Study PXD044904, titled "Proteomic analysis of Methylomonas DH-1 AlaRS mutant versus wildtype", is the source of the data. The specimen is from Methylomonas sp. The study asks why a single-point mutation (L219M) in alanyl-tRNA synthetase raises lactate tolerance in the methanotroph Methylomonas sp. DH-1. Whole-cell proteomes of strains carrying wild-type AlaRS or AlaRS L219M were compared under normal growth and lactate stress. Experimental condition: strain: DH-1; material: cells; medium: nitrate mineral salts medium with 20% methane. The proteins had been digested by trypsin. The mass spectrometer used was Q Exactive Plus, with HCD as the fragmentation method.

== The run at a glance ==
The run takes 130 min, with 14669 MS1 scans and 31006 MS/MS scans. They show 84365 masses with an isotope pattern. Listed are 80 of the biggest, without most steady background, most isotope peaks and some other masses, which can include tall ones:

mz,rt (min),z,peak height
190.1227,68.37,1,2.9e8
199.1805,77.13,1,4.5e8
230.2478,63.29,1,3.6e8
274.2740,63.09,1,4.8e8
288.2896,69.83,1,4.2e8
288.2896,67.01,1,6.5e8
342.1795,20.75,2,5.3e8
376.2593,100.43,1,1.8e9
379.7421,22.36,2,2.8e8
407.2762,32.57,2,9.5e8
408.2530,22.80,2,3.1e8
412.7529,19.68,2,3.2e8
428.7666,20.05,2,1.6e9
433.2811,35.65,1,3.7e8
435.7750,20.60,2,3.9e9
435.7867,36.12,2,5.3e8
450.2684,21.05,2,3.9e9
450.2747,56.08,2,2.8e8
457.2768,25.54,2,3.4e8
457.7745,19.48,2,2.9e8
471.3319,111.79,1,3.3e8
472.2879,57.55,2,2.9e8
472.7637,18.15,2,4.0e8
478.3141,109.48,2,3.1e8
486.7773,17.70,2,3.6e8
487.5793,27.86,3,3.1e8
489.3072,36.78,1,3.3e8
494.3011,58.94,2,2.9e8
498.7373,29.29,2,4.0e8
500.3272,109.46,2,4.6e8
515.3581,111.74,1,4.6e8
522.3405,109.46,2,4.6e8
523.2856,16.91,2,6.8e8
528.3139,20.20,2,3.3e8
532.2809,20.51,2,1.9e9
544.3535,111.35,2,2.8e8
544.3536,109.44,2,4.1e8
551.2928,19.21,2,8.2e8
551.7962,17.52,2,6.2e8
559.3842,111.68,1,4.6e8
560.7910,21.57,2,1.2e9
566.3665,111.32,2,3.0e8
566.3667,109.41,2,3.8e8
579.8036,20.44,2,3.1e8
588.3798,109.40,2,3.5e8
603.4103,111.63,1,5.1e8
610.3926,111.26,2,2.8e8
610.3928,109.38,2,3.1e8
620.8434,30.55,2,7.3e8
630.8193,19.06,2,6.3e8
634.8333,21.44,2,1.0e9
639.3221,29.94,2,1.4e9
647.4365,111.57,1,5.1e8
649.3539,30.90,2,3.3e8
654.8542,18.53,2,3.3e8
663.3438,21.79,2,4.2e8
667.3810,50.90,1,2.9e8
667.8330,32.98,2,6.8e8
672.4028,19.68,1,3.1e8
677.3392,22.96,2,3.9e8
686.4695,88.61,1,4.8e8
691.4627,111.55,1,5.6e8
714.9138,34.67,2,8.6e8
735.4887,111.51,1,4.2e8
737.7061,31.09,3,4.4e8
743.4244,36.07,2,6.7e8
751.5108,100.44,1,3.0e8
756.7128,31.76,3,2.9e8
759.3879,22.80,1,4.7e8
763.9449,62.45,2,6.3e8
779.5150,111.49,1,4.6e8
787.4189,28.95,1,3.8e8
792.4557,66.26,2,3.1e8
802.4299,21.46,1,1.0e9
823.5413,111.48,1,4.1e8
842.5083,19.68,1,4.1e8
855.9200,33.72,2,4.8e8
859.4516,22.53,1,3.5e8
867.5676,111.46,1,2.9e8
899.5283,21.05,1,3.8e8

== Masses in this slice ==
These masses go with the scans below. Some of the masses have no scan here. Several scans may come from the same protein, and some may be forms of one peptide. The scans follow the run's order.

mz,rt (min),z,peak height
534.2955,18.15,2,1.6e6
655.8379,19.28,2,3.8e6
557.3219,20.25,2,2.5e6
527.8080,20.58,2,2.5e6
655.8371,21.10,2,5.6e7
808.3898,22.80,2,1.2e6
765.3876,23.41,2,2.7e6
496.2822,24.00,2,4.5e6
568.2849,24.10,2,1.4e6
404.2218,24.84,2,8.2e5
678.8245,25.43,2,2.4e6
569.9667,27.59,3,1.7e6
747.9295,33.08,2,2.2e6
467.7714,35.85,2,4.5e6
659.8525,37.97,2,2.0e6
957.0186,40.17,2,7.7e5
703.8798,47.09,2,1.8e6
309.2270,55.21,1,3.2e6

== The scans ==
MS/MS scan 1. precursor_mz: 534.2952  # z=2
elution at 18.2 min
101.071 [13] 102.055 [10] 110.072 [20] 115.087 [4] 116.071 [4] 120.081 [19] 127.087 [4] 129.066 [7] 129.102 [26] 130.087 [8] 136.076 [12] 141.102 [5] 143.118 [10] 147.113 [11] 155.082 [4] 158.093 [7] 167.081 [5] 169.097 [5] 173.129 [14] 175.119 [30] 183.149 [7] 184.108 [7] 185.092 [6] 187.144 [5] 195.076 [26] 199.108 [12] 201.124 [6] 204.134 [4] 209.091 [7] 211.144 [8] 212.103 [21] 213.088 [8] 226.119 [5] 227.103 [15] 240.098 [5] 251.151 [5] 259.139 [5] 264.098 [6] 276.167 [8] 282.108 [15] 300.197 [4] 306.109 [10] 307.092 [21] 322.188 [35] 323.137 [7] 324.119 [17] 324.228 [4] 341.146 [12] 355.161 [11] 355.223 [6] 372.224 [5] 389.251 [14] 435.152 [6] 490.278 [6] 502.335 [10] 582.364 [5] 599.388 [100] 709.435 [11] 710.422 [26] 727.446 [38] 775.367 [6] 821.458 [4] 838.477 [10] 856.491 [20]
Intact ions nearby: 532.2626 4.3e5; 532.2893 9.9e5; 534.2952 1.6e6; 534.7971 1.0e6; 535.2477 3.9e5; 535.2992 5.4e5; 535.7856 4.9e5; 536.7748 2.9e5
Fragment matches:
m/z 175.119: y1 +R
m/z 276.167: y2 +T
m/z 389.251: y3 +L
m/z 502.335: y4 +I
m/z 599.388: y5 +P
m/z 300.197: y5^2
m/z 727.446: y6 +Q
m/z 856.491: y7 +E
m/z 212.103: b2 +NP
m/z 341.146: b3 +E
m/z 158.093: y1-NH3
m/z 259.139: y2-NH3
m/z 372.224: y3-NH3
m/z 582.364: y5-NH3
m/z 709.435: y6-H2O
m/z 710.422: y6-NH3
m/z 355.223: y6-H2O^2
m/z 838.477: y7-H2O
m/z 195.076: b2-NH3
m/z 323.137: b3-H2O
m/z 324.119: b3-NH3
m/z 184.108: a2
m/z 183.149: internal PI-CO
m/z 199.108: internal PE-CO
m/z 209.091: internal PE-H2O
m/z 211.144: internal PI
m/z 226.119: internal QP
m/z 227.103: internal PE
m/z 324.228: internal PIL
m/z 355.161: internal PEQ
m/z 101.071: immonium Q
m/z 102.055: immonium E
Possible identities:
  NPEQPILTR: near certain
From: Carbonate dehydratase (A1356_07000, A0AA91I6L9, Methylomonas koyamae)

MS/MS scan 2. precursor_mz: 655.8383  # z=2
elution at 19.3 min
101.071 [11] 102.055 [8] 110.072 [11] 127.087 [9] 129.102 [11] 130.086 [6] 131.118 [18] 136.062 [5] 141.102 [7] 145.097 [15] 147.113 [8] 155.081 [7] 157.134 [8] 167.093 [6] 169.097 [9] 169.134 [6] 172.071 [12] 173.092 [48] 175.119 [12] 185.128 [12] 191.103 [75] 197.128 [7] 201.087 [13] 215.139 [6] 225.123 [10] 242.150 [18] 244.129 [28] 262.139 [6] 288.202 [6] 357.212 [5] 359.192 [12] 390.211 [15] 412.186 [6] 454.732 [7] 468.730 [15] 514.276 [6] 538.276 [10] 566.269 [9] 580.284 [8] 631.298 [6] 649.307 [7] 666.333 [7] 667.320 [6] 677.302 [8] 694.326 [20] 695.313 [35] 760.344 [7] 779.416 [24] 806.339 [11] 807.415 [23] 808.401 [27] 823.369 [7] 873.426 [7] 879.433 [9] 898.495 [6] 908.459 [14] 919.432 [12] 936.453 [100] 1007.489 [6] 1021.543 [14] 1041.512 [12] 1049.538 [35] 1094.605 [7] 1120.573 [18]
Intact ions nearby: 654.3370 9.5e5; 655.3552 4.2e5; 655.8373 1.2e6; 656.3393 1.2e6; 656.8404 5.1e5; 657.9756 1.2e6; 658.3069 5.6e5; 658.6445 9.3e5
Fragment matches:
m/z 191.103: y2 +TA
m/z 262.139: y3 +A
m/z 242.150: b2 +LQ
m/z 580.284: b5 +SGH[Carbamidomethyl]
m/z 694.326: b6 +N
m/z 807.415: b7 +I
m/z 936.453: b8 +E
m/z 468.730: b8^2
m/z 1049.538: b9 +L
m/z 1120.573: b10 +A
m/z 173.092: y2-H2O
m/z 244.129: y3-H2O
m/z 357.212: y4-H2O
m/z 225.123: b2-NH3
m/z 677.302: b6-NH3
m/z 919.432: b8-NH3
m/z 666.333: a6
m/z 779.416: a7
m/z 908.459: a8
m/z 1021.543: a9
m/z 157.134: internal LA-CO
m/z 185.128: internal LA
m/z 101.071: immonium Q
m/z 102.055: immonium E
m/z 110.072: immonium H
Possible identities:
  LQSGH[Carbamidomethyl]NIELATA: likely
From: Large ribosomal subunit protein uL23 (rplW, A0A177NZX5, Methylomonas koyamae), if the peptide is right

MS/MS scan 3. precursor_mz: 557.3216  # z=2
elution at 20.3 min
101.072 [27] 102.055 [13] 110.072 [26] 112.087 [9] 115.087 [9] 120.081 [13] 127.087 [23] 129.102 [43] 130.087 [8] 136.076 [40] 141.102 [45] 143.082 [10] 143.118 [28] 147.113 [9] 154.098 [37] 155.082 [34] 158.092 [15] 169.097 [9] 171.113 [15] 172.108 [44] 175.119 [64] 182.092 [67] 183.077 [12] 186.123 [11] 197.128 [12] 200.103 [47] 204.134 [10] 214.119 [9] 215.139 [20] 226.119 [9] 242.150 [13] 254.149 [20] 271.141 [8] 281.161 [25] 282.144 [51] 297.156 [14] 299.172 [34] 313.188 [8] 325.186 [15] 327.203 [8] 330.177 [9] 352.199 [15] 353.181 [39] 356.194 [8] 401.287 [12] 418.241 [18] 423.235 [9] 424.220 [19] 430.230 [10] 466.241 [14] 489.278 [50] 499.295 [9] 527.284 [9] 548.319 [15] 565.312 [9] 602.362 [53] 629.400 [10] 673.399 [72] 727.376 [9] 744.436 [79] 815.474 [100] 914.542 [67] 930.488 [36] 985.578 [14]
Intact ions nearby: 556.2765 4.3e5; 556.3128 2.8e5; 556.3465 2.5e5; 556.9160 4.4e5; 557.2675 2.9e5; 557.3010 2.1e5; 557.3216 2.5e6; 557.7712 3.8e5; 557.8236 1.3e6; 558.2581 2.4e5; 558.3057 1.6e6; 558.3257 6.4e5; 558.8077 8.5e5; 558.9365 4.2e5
Fragment matches:
m/z 175.119: y1 +R
m/z 418.241: y4 +ATA
m/z 489.278: y5 +A
m/z 602.362: y6 +I
m/z 673.399: y7 +A
m/z 744.436: y8 +A
m/z 815.474: y9 +A
m/z 914.542: y10 +V
m/z 985.578: y11 +A
m/z 200.103: b2 +QA
m/z 299.172: b3 +V
m/z 158.092: y1-NH3
m/z 330.177: y3-NH3
m/z 182.092: b2-H2O
m/z 183.077: b2-NH3
m/z 281.161: b3-H2O
m/z 282.144: b3-NH3
m/z 352.199: b4-H2O
m/z 353.181: b4-NH3
m/z 423.235: b5-H2O
m/z 424.220: b5-NH3
m/z 101.072: a1
m/z 172.108: a2
m/z 548.319: prec-H2O^2
m/z 115.087: internal AA-CO
m/z 143.082: internal AA
m/z 143.118: internal AV-CO
m/z 171.113: internal AV
m/z 214.119: internal AAA
m/z 242.150: internal AVA
m/z 313.188: internal AVAA
m/z 327.203: internal AAAI
m/z 112.087: immonium R-NH3
Possible identities:
  QAVAAAIAATAR: near certain
From: VWFA domain-containing protein (A1356_03180, A0AA91D7M1, Methylomonas koyamae)

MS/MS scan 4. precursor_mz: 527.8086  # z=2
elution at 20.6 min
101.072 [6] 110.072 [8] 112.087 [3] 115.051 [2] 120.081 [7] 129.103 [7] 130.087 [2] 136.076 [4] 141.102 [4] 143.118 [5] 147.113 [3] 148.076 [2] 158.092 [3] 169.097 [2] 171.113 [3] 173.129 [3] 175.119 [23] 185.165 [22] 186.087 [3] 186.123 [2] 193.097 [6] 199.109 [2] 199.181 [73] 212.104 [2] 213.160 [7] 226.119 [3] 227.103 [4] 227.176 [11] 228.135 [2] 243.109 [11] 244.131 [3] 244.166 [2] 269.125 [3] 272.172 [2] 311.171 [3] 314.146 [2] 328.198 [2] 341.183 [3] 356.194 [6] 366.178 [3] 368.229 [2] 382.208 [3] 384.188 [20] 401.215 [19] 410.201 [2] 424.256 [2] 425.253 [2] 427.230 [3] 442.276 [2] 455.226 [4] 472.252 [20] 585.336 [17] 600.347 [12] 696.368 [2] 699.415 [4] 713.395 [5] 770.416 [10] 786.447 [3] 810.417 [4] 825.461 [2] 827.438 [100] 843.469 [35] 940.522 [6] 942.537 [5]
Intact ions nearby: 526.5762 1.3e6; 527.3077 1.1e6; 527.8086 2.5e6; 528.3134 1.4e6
Fragment matches:
m/z 175.119: y1 +R
m/z 401.215: y3 +PE
m/z 472.252: y4 +A
m/z 585.336: y5 +L
m/z 713.395: y6 +Q
m/z 770.416: y7 +G
m/z 827.438: y8 +G
m/z 940.522: y9 +I
m/z 227.176: b2 +LI
m/z 158.092: y1-NH3
m/z 384.188: y3-NH3
m/z 455.226: y4-NH3
m/z 696.368: y6-NH3
m/z 810.417: y8-NH3
m/z 199.181: a2
m/z 115.051: internal GG
m/z 141.102: internal AP-CO
m/z 143.118: internal IG-CO
m/z 169.097: internal AP
m/z 171.113: internal IG
m/z 186.087: internal GQ
m/z 199.109: internal PE-CO
m/z 227.103: internal PE
m/z 228.135: internal IGG
m/z 243.109: internal GGQ
m/z 356.194: internal IGGQ
m/z 101.072: immonium Q
m/z 112.087: immonium R-NH3
Possible identities:
  LIGGQLAPER selected as M+1: near certain
From: ABC transporter ATP-binding protein (A1356_00140, A0A177PFL2, Methylomonas koyamae)

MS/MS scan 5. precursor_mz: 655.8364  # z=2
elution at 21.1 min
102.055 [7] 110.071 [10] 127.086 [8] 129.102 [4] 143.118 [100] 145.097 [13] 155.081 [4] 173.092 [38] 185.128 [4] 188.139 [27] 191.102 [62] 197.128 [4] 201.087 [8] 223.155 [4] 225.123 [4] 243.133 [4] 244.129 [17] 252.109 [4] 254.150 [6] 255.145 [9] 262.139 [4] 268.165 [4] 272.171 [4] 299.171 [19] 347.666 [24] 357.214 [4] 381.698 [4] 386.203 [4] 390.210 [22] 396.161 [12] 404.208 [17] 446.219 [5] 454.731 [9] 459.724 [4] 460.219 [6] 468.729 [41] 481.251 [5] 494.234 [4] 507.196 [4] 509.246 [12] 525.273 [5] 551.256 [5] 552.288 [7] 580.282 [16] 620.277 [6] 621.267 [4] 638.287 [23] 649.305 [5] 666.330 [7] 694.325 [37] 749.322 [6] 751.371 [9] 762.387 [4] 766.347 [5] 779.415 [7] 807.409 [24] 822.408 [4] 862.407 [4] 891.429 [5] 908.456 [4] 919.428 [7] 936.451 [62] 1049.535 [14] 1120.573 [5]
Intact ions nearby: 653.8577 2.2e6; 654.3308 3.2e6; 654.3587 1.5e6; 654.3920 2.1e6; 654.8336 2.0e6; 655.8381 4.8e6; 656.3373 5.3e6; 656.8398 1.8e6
Fragment matches:
m/z 191.102: y2 +TA
m/z 262.139: y3 +A
m/z 299.171: b2 +[Carbamidomethyl]-LQ
m/z 386.203: b3 +S
m/z 580.282: b5 +GH
m/z 694.325: b6 +N
m/z 347.666: b6^2
m/z 807.409: b7 +I
m/z 404.208: b7^2
m/z 936.451: b8 +E
m/z 468.729: b8^2
m/z 1049.535: b9 +L
m/z 525.273: b9^2
m/z 1120.573: b10 +A
m/z 173.092: y2-H2O
m/z 244.129: y3-H2O
m/z 357.214: y4-H2O
m/z 919.428: b8-NH3
m/z 459.724: b8-H2O^2
m/z 460.219: b8-NH3^2
m/z 143.118: a1
m/z 552.288: a5
m/z 666.330: a6
m/z 779.415: a7
m/z 908.456: a8
m/z 185.128: internal LA
m/z 225.123: internal IE-H2O
m/z 243.133: internal IE
m/z 252.109: internal HN
m/z 396.161: internal SGHN
m/z 494.234: internal HNIE
m/z 102.055: immonium E
m/z 110.071: immonium H
Possible identities:
  [Carbamidomethyl]-LQSGHNIELATA: likely
From: Large ribosomal subunit protein uL23 (rplW, A0A177NZX5, Methylomonas koyamae), if the peptide is right

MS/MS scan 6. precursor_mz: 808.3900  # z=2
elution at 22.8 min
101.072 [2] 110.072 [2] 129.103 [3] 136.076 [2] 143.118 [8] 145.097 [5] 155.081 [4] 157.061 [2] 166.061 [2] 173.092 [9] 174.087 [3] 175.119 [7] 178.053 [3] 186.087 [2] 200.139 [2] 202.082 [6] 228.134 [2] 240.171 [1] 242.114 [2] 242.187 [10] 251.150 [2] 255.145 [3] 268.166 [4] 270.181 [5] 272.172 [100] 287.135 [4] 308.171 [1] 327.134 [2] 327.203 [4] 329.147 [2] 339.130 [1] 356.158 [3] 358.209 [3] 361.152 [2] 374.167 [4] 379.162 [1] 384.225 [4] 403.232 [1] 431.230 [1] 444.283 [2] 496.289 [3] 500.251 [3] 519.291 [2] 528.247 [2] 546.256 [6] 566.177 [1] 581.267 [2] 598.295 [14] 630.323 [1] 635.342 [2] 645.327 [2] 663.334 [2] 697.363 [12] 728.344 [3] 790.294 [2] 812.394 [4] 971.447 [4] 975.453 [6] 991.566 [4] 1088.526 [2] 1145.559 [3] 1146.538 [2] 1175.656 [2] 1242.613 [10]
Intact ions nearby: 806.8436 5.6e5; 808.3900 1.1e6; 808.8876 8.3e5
Fragment matches:
m/z 175.119: y1 +R
m/z 272.172: y2 +P
m/z 598.295: y5 +PND
m/z 697.363: y6 +V
m/z 812.394: y7 +D
m/z 975.453: y8 +Y
m/z 1145.559: y10 +GL
m/z 1242.613: y11 +P
m/z 173.092: b2 +TA
m/z 287.135: b3 +N
m/z 374.167: b4 +S
m/z 528.247: b6 +PG
m/z 255.145: y2-NH3
m/z 581.267: y5-NH3
m/z 155.081: b2-H2O
m/z 356.158: b4-H2O
m/z 145.097: a2
m/z 174.087: internal NS-CO
m/z 186.087: internal AN
m/z 202.082: internal NS
m/z 242.114: internal SPG
m/z 268.166: internal PGL
m/z 431.230: internal PGLY
m/z 546.256: internal PGLYD
m/z 645.327: internal PGLYDV
m/z 136.076: immonium Y
Possible identities:
  TANSPGLYDVPNDPR: near certain
From: VWFA domain-containing protein (A1356_03180, A0AA91D7M1, Methylomonas koyamae)

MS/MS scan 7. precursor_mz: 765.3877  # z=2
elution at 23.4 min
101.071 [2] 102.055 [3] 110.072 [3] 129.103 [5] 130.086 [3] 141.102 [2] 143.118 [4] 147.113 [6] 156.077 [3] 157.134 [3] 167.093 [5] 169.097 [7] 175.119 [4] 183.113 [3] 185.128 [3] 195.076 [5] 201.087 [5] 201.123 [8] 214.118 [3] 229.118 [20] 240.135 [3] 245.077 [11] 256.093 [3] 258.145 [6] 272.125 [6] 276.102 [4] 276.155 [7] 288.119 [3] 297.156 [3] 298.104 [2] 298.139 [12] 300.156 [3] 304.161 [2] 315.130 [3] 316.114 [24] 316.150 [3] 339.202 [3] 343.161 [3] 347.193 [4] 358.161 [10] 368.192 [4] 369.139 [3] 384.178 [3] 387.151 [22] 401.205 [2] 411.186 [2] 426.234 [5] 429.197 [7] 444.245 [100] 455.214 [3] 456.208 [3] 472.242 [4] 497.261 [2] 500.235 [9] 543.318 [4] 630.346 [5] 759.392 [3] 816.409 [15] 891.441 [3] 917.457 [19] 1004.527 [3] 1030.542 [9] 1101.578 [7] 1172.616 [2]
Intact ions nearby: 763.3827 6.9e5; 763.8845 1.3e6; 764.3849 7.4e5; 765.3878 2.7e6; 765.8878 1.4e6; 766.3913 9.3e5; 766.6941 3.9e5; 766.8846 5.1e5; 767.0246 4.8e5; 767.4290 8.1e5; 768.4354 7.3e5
Fragment matches:
m/z 147.113: y1 +K
m/z 276.155: y2 +E
m/z 347.193: y3 +A
m/z 444.245: y4 +P
m/z 543.318: y5 +V
m/z 630.346: y6 +S
m/z 759.392: y7 +E
m/z 816.409: y8 +G
m/z 917.457: y9 +T
m/z 1030.542: y10 +L
m/z 1101.578: y11 +A
m/z 1172.616: y12 +A
m/z 229.118: b2 +ID
m/z 358.161: b3 +E
m/z 429.197: b4 +A
m/z 500.235: b5 +A
m/z 129.103: y1-H2O
m/z 130.086: y1-NH3
m/z 258.145: y2-H2O
m/z 426.234: y4-H2O
m/z 411.186: b4-H2O
m/z 201.123: a2
m/z 401.205: a4
m/z 472.242: a5
m/z 141.102: internal PA-CO
m/z 157.134: internal AL-CO
m/z 169.097: internal PA
m/z 185.128: internal AL
m/z 201.087: internal EA
m/z 245.077: internal DE
m/z 272.125: internal EAA
m/z 288.119: internal TGE
m/z 298.104: internal DEA-H2O
m/z 298.139: internal PAE
m/z 316.114: internal DEA
m/z 316.150: internal ESV
m/z 387.151: internal DEAA
m/z 102.055: immonium E
Possible identities:
  IDEAALTGESVPAEK: near certain
From: Carbonate dehydratase (A1356_07000, A0AA91I6L9, Methylomonas koyamae)

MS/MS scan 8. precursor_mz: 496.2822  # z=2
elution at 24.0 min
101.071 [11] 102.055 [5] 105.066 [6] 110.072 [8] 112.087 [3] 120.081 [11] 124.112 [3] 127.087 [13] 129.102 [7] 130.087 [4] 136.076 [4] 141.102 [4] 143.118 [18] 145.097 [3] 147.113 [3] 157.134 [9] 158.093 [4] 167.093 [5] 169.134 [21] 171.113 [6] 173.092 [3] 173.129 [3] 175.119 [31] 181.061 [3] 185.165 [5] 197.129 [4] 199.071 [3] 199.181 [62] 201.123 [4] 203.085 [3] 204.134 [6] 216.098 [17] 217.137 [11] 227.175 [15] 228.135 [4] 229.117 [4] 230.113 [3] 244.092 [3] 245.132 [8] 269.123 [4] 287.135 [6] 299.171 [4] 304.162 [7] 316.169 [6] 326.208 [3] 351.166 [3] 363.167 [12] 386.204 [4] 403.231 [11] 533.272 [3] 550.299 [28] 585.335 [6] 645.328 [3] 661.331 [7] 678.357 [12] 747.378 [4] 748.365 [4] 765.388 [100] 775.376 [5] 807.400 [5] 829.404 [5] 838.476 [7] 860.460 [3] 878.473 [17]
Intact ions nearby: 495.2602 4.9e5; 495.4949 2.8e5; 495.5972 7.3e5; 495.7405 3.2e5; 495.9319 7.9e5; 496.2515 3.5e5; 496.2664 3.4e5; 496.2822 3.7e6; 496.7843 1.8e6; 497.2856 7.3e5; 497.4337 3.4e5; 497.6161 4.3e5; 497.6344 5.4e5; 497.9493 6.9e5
Fragment matches:
m/z 175.119: y1 +R
m/z 304.162: y2 +E
m/z 403.231: y3 +V
m/z 550.299: y4 +F
m/z 678.357: y5 +Q
m/z 765.388: y6 +S
m/z 878.473: y7 +L
m/z 227.175: b2 +LL
m/z 158.093: y1-NH3
m/z 287.135: y2-NH3
m/z 386.204: y3-NH3
m/z 533.272: y4-NH3
m/z 661.331: y5-NH3
m/z 747.378: y6-H2O
m/z 748.365: y6-NH3
m/z 860.460: y7-H2O
m/z 199.181: a2
m/z 173.129: internal LS-CO
m/z 201.123: internal LS
m/z 216.098: internal SQ
m/z 229.117: internal VE
m/z 363.167: internal SQF
m/z 101.071: immonium Q
m/z 102.055: immonium E
m/z 112.087: immonium R-NH3
m/z 120.081: immonium F
Possible identities:
  LLSQFVER: near certain
From: VWFA domain-containing protein (A1356_03180, A0AA91D7M1, Methylomonas koyamae)

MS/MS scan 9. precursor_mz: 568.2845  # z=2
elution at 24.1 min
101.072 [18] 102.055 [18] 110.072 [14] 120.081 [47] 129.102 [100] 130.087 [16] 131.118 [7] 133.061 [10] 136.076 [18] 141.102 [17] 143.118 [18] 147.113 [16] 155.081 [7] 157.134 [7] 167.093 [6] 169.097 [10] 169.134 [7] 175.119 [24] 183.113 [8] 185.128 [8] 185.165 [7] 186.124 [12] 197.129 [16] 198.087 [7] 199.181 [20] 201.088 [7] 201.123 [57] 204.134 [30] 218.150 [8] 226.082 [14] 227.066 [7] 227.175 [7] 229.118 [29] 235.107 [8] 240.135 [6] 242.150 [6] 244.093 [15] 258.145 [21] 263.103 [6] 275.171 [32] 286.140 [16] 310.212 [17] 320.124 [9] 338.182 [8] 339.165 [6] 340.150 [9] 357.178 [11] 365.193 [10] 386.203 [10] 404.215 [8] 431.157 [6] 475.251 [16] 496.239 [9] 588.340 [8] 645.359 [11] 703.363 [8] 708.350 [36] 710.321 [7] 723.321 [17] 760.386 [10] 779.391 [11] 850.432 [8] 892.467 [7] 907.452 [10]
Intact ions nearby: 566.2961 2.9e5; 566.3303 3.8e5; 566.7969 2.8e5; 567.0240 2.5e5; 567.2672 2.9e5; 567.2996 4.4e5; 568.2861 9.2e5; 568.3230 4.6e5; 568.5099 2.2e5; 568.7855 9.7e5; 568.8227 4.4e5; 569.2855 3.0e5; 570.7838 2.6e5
Fragment matches:
m/z 175.119: y1 +R
m/z 338.182: y2 +Y
m/z 708.350: y5 +PLC[Carbamidomethyl]
m/z 779.391: y6 +A
m/z 892.467: y7 +L
m/z 244.093: b2 +QD
m/z 357.178: b3 +L
m/z 226.082: b2-H2O
m/z 227.066: b2-NH3
m/z 339.165: b3-H2O
m/z 340.150: b3-NH3
m/z 101.072: a1
m/z 136.076: immonium Y
Possible identities:
  QDLAPLC[Carbamidomethyl]YR: near certain
From: VWFA domain-containing protein (A1356_03180, A0AA91D7M1, Methylomonas koyamae)

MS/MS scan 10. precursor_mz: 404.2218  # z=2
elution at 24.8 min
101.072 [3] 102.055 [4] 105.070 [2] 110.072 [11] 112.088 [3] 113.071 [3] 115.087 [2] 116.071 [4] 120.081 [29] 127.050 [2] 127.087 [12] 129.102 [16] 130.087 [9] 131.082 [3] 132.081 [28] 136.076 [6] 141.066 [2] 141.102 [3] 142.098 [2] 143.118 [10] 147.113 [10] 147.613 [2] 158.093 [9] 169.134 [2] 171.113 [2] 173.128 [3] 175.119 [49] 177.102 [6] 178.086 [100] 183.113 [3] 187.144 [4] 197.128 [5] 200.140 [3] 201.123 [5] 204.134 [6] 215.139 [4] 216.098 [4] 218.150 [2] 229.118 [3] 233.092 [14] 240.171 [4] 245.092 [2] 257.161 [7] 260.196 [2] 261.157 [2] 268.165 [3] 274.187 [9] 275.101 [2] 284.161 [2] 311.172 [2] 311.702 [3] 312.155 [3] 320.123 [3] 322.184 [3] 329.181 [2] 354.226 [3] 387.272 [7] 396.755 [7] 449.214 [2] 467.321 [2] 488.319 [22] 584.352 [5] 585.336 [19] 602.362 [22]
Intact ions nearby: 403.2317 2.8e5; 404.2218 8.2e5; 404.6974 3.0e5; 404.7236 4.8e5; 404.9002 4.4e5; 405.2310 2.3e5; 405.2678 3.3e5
Fragment matches:
m/z 175.119: y1 +R
m/z 274.187: y2 +V
m/z 387.272: y3 +I
m/z 488.319: y4 +T
m/z 233.092: b2 +TM
m/z 158.093: y1-NH3
m/z 257.161: y2-NH3
m/z 112.088: immonium R-NH3
Possible identities:
  TMSTIVR: very likely
From: Aliphatic nitrilase (A1353_00415, A0A177M7J9, Methylomonas methanica)

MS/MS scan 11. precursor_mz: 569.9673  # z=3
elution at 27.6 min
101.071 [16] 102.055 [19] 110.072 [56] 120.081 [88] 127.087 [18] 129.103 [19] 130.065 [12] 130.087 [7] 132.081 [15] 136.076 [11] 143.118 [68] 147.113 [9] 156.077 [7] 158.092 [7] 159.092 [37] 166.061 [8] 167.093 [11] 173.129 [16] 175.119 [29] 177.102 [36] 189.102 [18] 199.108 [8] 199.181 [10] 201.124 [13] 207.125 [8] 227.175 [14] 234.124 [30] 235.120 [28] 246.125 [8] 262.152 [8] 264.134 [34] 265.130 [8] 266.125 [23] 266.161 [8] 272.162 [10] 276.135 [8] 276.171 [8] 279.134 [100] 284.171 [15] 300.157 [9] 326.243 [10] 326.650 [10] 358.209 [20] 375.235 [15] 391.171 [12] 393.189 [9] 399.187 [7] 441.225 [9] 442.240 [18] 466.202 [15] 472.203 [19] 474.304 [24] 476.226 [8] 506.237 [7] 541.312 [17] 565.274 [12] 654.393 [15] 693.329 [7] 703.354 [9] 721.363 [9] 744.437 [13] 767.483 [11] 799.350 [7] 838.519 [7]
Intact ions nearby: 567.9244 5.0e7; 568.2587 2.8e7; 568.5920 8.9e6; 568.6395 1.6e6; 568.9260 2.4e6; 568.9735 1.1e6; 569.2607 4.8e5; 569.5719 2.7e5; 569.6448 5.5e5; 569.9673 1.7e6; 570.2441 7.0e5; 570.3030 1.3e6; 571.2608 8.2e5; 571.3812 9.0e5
Fragment matches:
m/z 147.113: y1 +K
m/z 284.171: y2 +H
m/z 442.240: y4 +SA
m/z 541.312: y5 +V
m/z 654.393: y6 +L
m/z 767.483: y7 +L
m/z 838.519: y8 +A
m/z 300.157: b2 +[Carbamidomethyl]-IE
m/z 472.203: b4 +GD
m/z 799.350: b7 +PTE
m/z 129.103: y1-H2O
m/z 130.087: y1-NH3
m/z 266.161: y2-H2O
m/z 262.152: y5-H2O^2
m/z 375.235: y7-H2O^2
m/z 143.118: a1
m/z 272.162: a2
m/z 326.243: internal LLV
m/z 399.187: internal PTEA
m/z 102.055: immonium E
m/z 110.072: immonium H
Possible identities:
  [Carbamidomethyl]-IEGDPTEAALLVSAHK: likely
From: Carbonate dehydratase (A1356_07000, A0AA91I6L9, Methylomonas koyamae), if the peptide is right

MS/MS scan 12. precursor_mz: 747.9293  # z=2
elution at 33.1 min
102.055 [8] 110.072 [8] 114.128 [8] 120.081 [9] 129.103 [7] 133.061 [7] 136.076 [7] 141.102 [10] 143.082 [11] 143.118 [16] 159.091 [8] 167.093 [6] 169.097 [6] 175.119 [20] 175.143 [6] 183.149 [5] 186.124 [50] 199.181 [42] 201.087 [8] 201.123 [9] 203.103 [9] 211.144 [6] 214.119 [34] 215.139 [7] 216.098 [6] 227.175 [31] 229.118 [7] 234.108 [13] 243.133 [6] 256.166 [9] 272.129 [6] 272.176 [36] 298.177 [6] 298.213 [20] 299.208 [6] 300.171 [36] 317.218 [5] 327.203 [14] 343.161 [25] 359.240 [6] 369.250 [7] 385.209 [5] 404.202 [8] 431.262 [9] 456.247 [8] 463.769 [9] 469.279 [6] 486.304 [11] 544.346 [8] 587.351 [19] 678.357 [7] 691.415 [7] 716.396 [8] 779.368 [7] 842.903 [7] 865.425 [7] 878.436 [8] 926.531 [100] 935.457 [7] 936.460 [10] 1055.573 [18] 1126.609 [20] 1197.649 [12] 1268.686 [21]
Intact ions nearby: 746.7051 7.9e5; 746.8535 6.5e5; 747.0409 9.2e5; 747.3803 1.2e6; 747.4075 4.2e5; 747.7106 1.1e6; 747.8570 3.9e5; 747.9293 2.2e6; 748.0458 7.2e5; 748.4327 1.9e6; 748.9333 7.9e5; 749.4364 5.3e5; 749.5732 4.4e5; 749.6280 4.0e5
Fragment matches:
m/z 175.119: y1 +R
m/z 486.304: y4 +PLT
m/z 587.351: y5 +T
m/z 716.396: y6 +E
m/z 926.531: y8 +PL
m/z 463.769: y8^2
m/z 1055.573: y9 +E
m/z 1126.609: y10 +A
m/z 1197.649: y11 +A
m/z 1268.686: y12 +A
m/z 227.175: b2 +LI
m/z 298.213: b3 +A
m/z 369.250: b4 +A
m/z 469.279: y4-NH3
m/z 199.181: a2
m/z 214.119: internal AAA
m/z 256.166: internal IAA
m/z 327.203: internal IAAA
m/z 343.161: internal AAAE
m/z 102.055: immonium E
Possible identities:
  LIAAAEPLETPLTR: near certain
From: Carbonate dehydratase (A1356_07000, A0AA91I6L9, Methylomonas koyamae)

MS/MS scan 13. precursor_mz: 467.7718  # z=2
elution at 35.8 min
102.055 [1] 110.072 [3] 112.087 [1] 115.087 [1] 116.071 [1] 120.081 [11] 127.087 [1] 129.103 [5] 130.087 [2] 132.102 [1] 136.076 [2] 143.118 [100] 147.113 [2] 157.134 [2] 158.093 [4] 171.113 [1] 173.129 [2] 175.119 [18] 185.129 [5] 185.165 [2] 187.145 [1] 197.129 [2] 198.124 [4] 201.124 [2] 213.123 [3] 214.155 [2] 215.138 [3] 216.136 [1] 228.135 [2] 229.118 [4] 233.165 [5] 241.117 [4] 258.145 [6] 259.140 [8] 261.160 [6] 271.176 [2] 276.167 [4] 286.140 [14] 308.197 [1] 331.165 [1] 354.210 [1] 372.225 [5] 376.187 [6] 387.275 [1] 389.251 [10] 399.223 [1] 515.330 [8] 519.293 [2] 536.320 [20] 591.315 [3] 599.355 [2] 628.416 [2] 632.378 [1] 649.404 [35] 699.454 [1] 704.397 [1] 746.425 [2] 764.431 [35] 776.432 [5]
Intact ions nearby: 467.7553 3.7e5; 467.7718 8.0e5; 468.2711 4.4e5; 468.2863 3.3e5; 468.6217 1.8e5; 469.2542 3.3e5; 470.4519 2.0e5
Fragment matches:
m/z 175.119: y1 +R
m/z 536.320: y4 +YVV
m/z 649.404: y5 +L
m/z 764.431: y6 +D
m/z 171.113: b2 +VA
m/z 286.140: b3 +D
m/z 399.223: b4 +L
m/z 158.093: y1-NH3
m/z 519.293: y4-NH3
m/z 632.378: y5-NH3
m/z 746.425: y6-H2O
m/z 143.118: a2
m/z 258.145: a3
m/z 201.124: internal DL-CO
m/z 229.118: internal DL
m/z 112.087: immonium R-NH3
m/z 136.076: immonium Y
Possible identities:
  VADLYVVR: very likely
From: Uncharacterized protein DUF2384 (EDE11_11655, A0ABY2CJH9, Methylomonas methanica)

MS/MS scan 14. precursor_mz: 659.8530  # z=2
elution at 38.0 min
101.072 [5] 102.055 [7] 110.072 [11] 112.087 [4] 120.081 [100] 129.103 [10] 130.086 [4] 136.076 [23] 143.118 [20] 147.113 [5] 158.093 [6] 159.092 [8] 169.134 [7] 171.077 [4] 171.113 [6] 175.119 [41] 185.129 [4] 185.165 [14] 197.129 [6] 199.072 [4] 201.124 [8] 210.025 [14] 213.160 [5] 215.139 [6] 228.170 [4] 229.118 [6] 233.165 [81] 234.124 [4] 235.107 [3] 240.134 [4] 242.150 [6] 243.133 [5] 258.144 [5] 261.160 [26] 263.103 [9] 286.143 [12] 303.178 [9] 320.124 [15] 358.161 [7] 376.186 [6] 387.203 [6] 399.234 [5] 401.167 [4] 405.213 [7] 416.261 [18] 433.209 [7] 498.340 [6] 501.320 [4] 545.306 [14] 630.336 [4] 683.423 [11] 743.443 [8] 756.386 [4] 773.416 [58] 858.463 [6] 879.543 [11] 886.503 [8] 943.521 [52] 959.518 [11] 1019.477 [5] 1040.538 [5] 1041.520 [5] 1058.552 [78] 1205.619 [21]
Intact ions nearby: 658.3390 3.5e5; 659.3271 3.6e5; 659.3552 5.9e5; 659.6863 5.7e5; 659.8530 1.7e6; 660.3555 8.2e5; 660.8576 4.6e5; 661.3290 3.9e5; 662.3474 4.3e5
Fragment matches:
m/z 175.119: y1 +R
m/z 303.178: y2 +Q
m/z 416.261: y3 +I
m/z 545.306: y4 +E
m/z 773.416: y6 +DL
m/z 886.503: y7 +I
m/z 943.521: y8 +G
m/z 1058.552: y9 +D
m/z 1205.619: y10 +F
m/z 261.160: b2 +IF
m/z 376.186: b3 +D
m/z 433.209: b4 +G
m/z 158.093: y1-NH3
m/z 399.234: y3-NH3
m/z 1040.538: y9-H2O
m/z 1041.520: y9-NH3
m/z 756.386: b7-H2O
m/z 233.165: a2
m/z 405.213: a4
m/z 143.118: internal GI-CO
m/z 171.113: internal GI
m/z 201.124: internal ID-CO
m/z 215.139: internal LE-CO
m/z 229.118: internal ID
m/z 235.107: internal FD-CO
m/z 242.150: internal IQ
m/z 243.133: internal LE
m/z 263.103: internal FD
m/z 320.124: internal FDG
m/z 358.161: internal DLE
m/z 401.167: internal DGID
m/z 101.072: immonium Q
m/z 102.055: immonium E
m/z 112.087: immonium R-NH3
m/z 120.081: immonium F
Possible identities:
  IFDGIDLEIQR: near certain
From: ABC transporter ATP-binding protein (A1356_00140, A0A177PFL2, Methylomonas koyamae)

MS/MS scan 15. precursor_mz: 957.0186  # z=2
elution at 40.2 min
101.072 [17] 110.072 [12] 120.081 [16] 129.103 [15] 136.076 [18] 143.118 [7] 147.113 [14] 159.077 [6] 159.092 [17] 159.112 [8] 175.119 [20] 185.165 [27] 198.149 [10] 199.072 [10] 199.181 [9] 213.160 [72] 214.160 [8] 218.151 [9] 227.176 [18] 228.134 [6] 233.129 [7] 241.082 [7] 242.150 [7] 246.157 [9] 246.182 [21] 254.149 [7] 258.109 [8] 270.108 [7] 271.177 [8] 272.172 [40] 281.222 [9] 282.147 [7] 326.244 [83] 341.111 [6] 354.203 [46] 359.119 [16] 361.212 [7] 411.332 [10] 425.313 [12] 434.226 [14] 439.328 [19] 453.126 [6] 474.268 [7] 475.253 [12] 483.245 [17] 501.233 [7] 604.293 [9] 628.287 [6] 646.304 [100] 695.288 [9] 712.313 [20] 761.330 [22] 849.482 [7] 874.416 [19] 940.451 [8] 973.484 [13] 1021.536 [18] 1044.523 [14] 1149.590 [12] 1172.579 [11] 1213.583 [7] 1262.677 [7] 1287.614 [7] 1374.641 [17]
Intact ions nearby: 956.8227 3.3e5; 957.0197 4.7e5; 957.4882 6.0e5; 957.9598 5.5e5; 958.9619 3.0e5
Fragment matches:
m/z 147.113: y1 +K
m/z 218.151: y2 +A
m/z 434.226: y4 +SE
m/z 646.304: y6 +PD
m/z 761.330: y7 +D
m/z 874.416: y8 +I
m/z 973.484: y9 +V
m/z 1044.523: y10 +A
m/z 1172.579: y12 +GA
m/z 1287.614: y13 +D
m/z 1374.641: y14 +S
m/z 213.160: b2 +IV
m/z 326.244: b3 +L
m/z 439.328: b4 +L
m/z 129.103: y1-H2O
m/z 185.165: a2
m/z 411.332: a4
m/z 199.181: internal LL-CO
m/z 227.176: internal LL
m/z 242.150: internal AAV
m/z 425.313: internal VLLV
Possible identities:
  IVLLVSDGAAVIDPDSEAK selected as M+1: near certain
From: VWFA domain-containing protein (A1356_03180, A0AA91D7M1, Methylomonas koyamae)

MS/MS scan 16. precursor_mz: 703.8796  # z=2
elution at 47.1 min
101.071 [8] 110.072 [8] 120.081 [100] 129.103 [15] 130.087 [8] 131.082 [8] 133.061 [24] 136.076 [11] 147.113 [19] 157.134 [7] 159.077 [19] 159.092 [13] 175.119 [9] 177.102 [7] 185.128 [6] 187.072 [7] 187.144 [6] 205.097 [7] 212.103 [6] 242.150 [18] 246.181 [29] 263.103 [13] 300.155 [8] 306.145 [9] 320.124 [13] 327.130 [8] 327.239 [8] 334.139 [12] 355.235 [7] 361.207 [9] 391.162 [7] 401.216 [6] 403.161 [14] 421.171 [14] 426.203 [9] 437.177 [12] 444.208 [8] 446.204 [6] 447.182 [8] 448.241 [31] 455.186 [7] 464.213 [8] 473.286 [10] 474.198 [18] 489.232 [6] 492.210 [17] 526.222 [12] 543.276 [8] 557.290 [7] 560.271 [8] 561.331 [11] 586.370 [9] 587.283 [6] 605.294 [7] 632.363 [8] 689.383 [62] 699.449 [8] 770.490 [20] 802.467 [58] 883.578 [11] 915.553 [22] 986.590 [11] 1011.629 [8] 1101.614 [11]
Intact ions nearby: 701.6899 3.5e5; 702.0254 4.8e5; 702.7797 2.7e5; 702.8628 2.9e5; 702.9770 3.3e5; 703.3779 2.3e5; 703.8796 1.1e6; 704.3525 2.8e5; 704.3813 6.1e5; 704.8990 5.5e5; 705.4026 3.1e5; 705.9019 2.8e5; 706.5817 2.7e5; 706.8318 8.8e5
Fragment matches:
m/z 147.113: y1 +K
m/z 246.181: y2 +V
m/z 361.207: y3 +D
m/z 448.241: y4 +S
m/z 561.331: y5 +I
m/z 632.363: y6 +A
m/z 689.383: y7 +G
m/z 802.467: y8 +L
m/z 915.553: y9 +I
m/z 986.590: y10 +A
m/z 1101.614: y11 +D
m/z 159.077: b2 +TG
m/z 306.145: b3 +F
m/z 421.171: b4 +D
m/z 492.210: b5 +A
m/z 605.294: b6 +I
m/z 129.103: y1-H2O
m/z 130.087: y1-NH3
m/z 403.161: b4-H2O
m/z 474.198: b5-H2O
m/z 587.283: b6-H2O
m/z 131.082: a2
m/z 464.213: a5
m/z 157.134: internal AI-CO
m/z 177.102: internal GF-CO
m/z 185.128: internal AI
m/z 187.072: internal DA
m/z 205.097: internal GF
m/z 242.150: internal LGA
m/z 263.103: internal FD
m/z 300.155: internal DAI
m/z 320.124: internal GFD
m/z 334.139: internal FDA
m/z 355.235: internal AILG
m/z 391.162: internal GFDA
m/z 120.081: immonium F
Possible identities:
  TGFDAILGAISDVK: near certain
From: Mce/MlaD domain-containing protein (A1507_07170, A0A177NP45, Methylomonas koyamae)

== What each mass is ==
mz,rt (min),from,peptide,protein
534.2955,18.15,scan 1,NPEQPILTR,Carbonate dehydratase (A0AA91I6L9)
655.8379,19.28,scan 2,LQSGH[Carbamidomethyl]NIELATA (uncertain),"rplW, if the peptide is right"
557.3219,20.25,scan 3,QAVAAAIAATAR,VWFA domain-containing protein (A0AA91D7M1)
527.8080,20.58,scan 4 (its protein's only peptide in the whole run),LIGGQLAPER selected as M+1,ABC transporter ATP-binding protein (A0A177PFL2) (rests on one peptide)
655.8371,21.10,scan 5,[Carbamidomethyl]-LQSGHNIELATA (uncertain),"rplW, if the peptide is right"
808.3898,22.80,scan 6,TANSPGLYDVPNDPR,VWFA domain-containing protein (A0AA91D7M1)
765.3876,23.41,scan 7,IDEAALTGESVPAEK,Carbonate dehydratase (A0AA91I6L9)
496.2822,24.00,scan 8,LLSQFVER,VWFA domain-containing protein (A0AA91D7M1)
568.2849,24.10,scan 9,QDLAPLC[Carbamidomethyl]YR,VWFA domain-containing protein (A0AA91D7M1)
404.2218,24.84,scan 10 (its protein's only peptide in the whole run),TMSTIVR,Aliphatic nitrilase (A0A177M7J9) (rests on one peptide)
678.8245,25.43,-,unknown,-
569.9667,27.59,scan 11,[Carbamidomethyl]-IEGDPTEAALLVSAHK (uncertain),"Carbonate dehydratase (A0AA91I6L9), if the peptide is right"
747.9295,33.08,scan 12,LIAAAEPLETPLTR,Carbonate dehydratase (A0AA91I6L9)
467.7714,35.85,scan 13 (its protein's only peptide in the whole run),VADLYVVR,Uncharacterized protein DUF2384 (A0ABY2CJH9) (rests on one peptide)
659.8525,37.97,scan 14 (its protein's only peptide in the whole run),IFDGIDLEIQR,ABC transporter ATP-binding protein (A0A177PFL2) (rests on one peptide)
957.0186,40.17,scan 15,IVLLVSDGAAVIDPDSEAK selected as M+1,VWFA domain-containing protein (A0AA91D7M1)
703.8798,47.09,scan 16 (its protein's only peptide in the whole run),TGFDAILGAISDVK,Mce/MlaD domain-containing protein (A0A177NP45) (rests on one peptide)
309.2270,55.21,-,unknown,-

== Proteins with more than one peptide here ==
- Scans 1, 7 and 12: 3 peptides of Carbonate dehydratase (A1356_07000, A0AA91I6L9, Methylomonas koyamae). These scans cover residues 166-180, 228-241 and 756-764 of its 897 residues. Scan 11 may belong here too.
- Scans 3, 6, 8, 9 and 15: 5 peptides of VWFA domain-containing protein (A1356_03180, A0AA91D7M1, Methylomonas koyamae). These scans cover residues 118-125, 151-162, 191-209, 228-242 and 300-308 of its 327 residues.
- Scans 4 and 14: 2 peptides of ABC transporter ATP-binding protein (A1356_00140, A0A177PFL2, Methylomonas koyamae). These scans cover residues 26-36 and 56-65 of its 272 residues.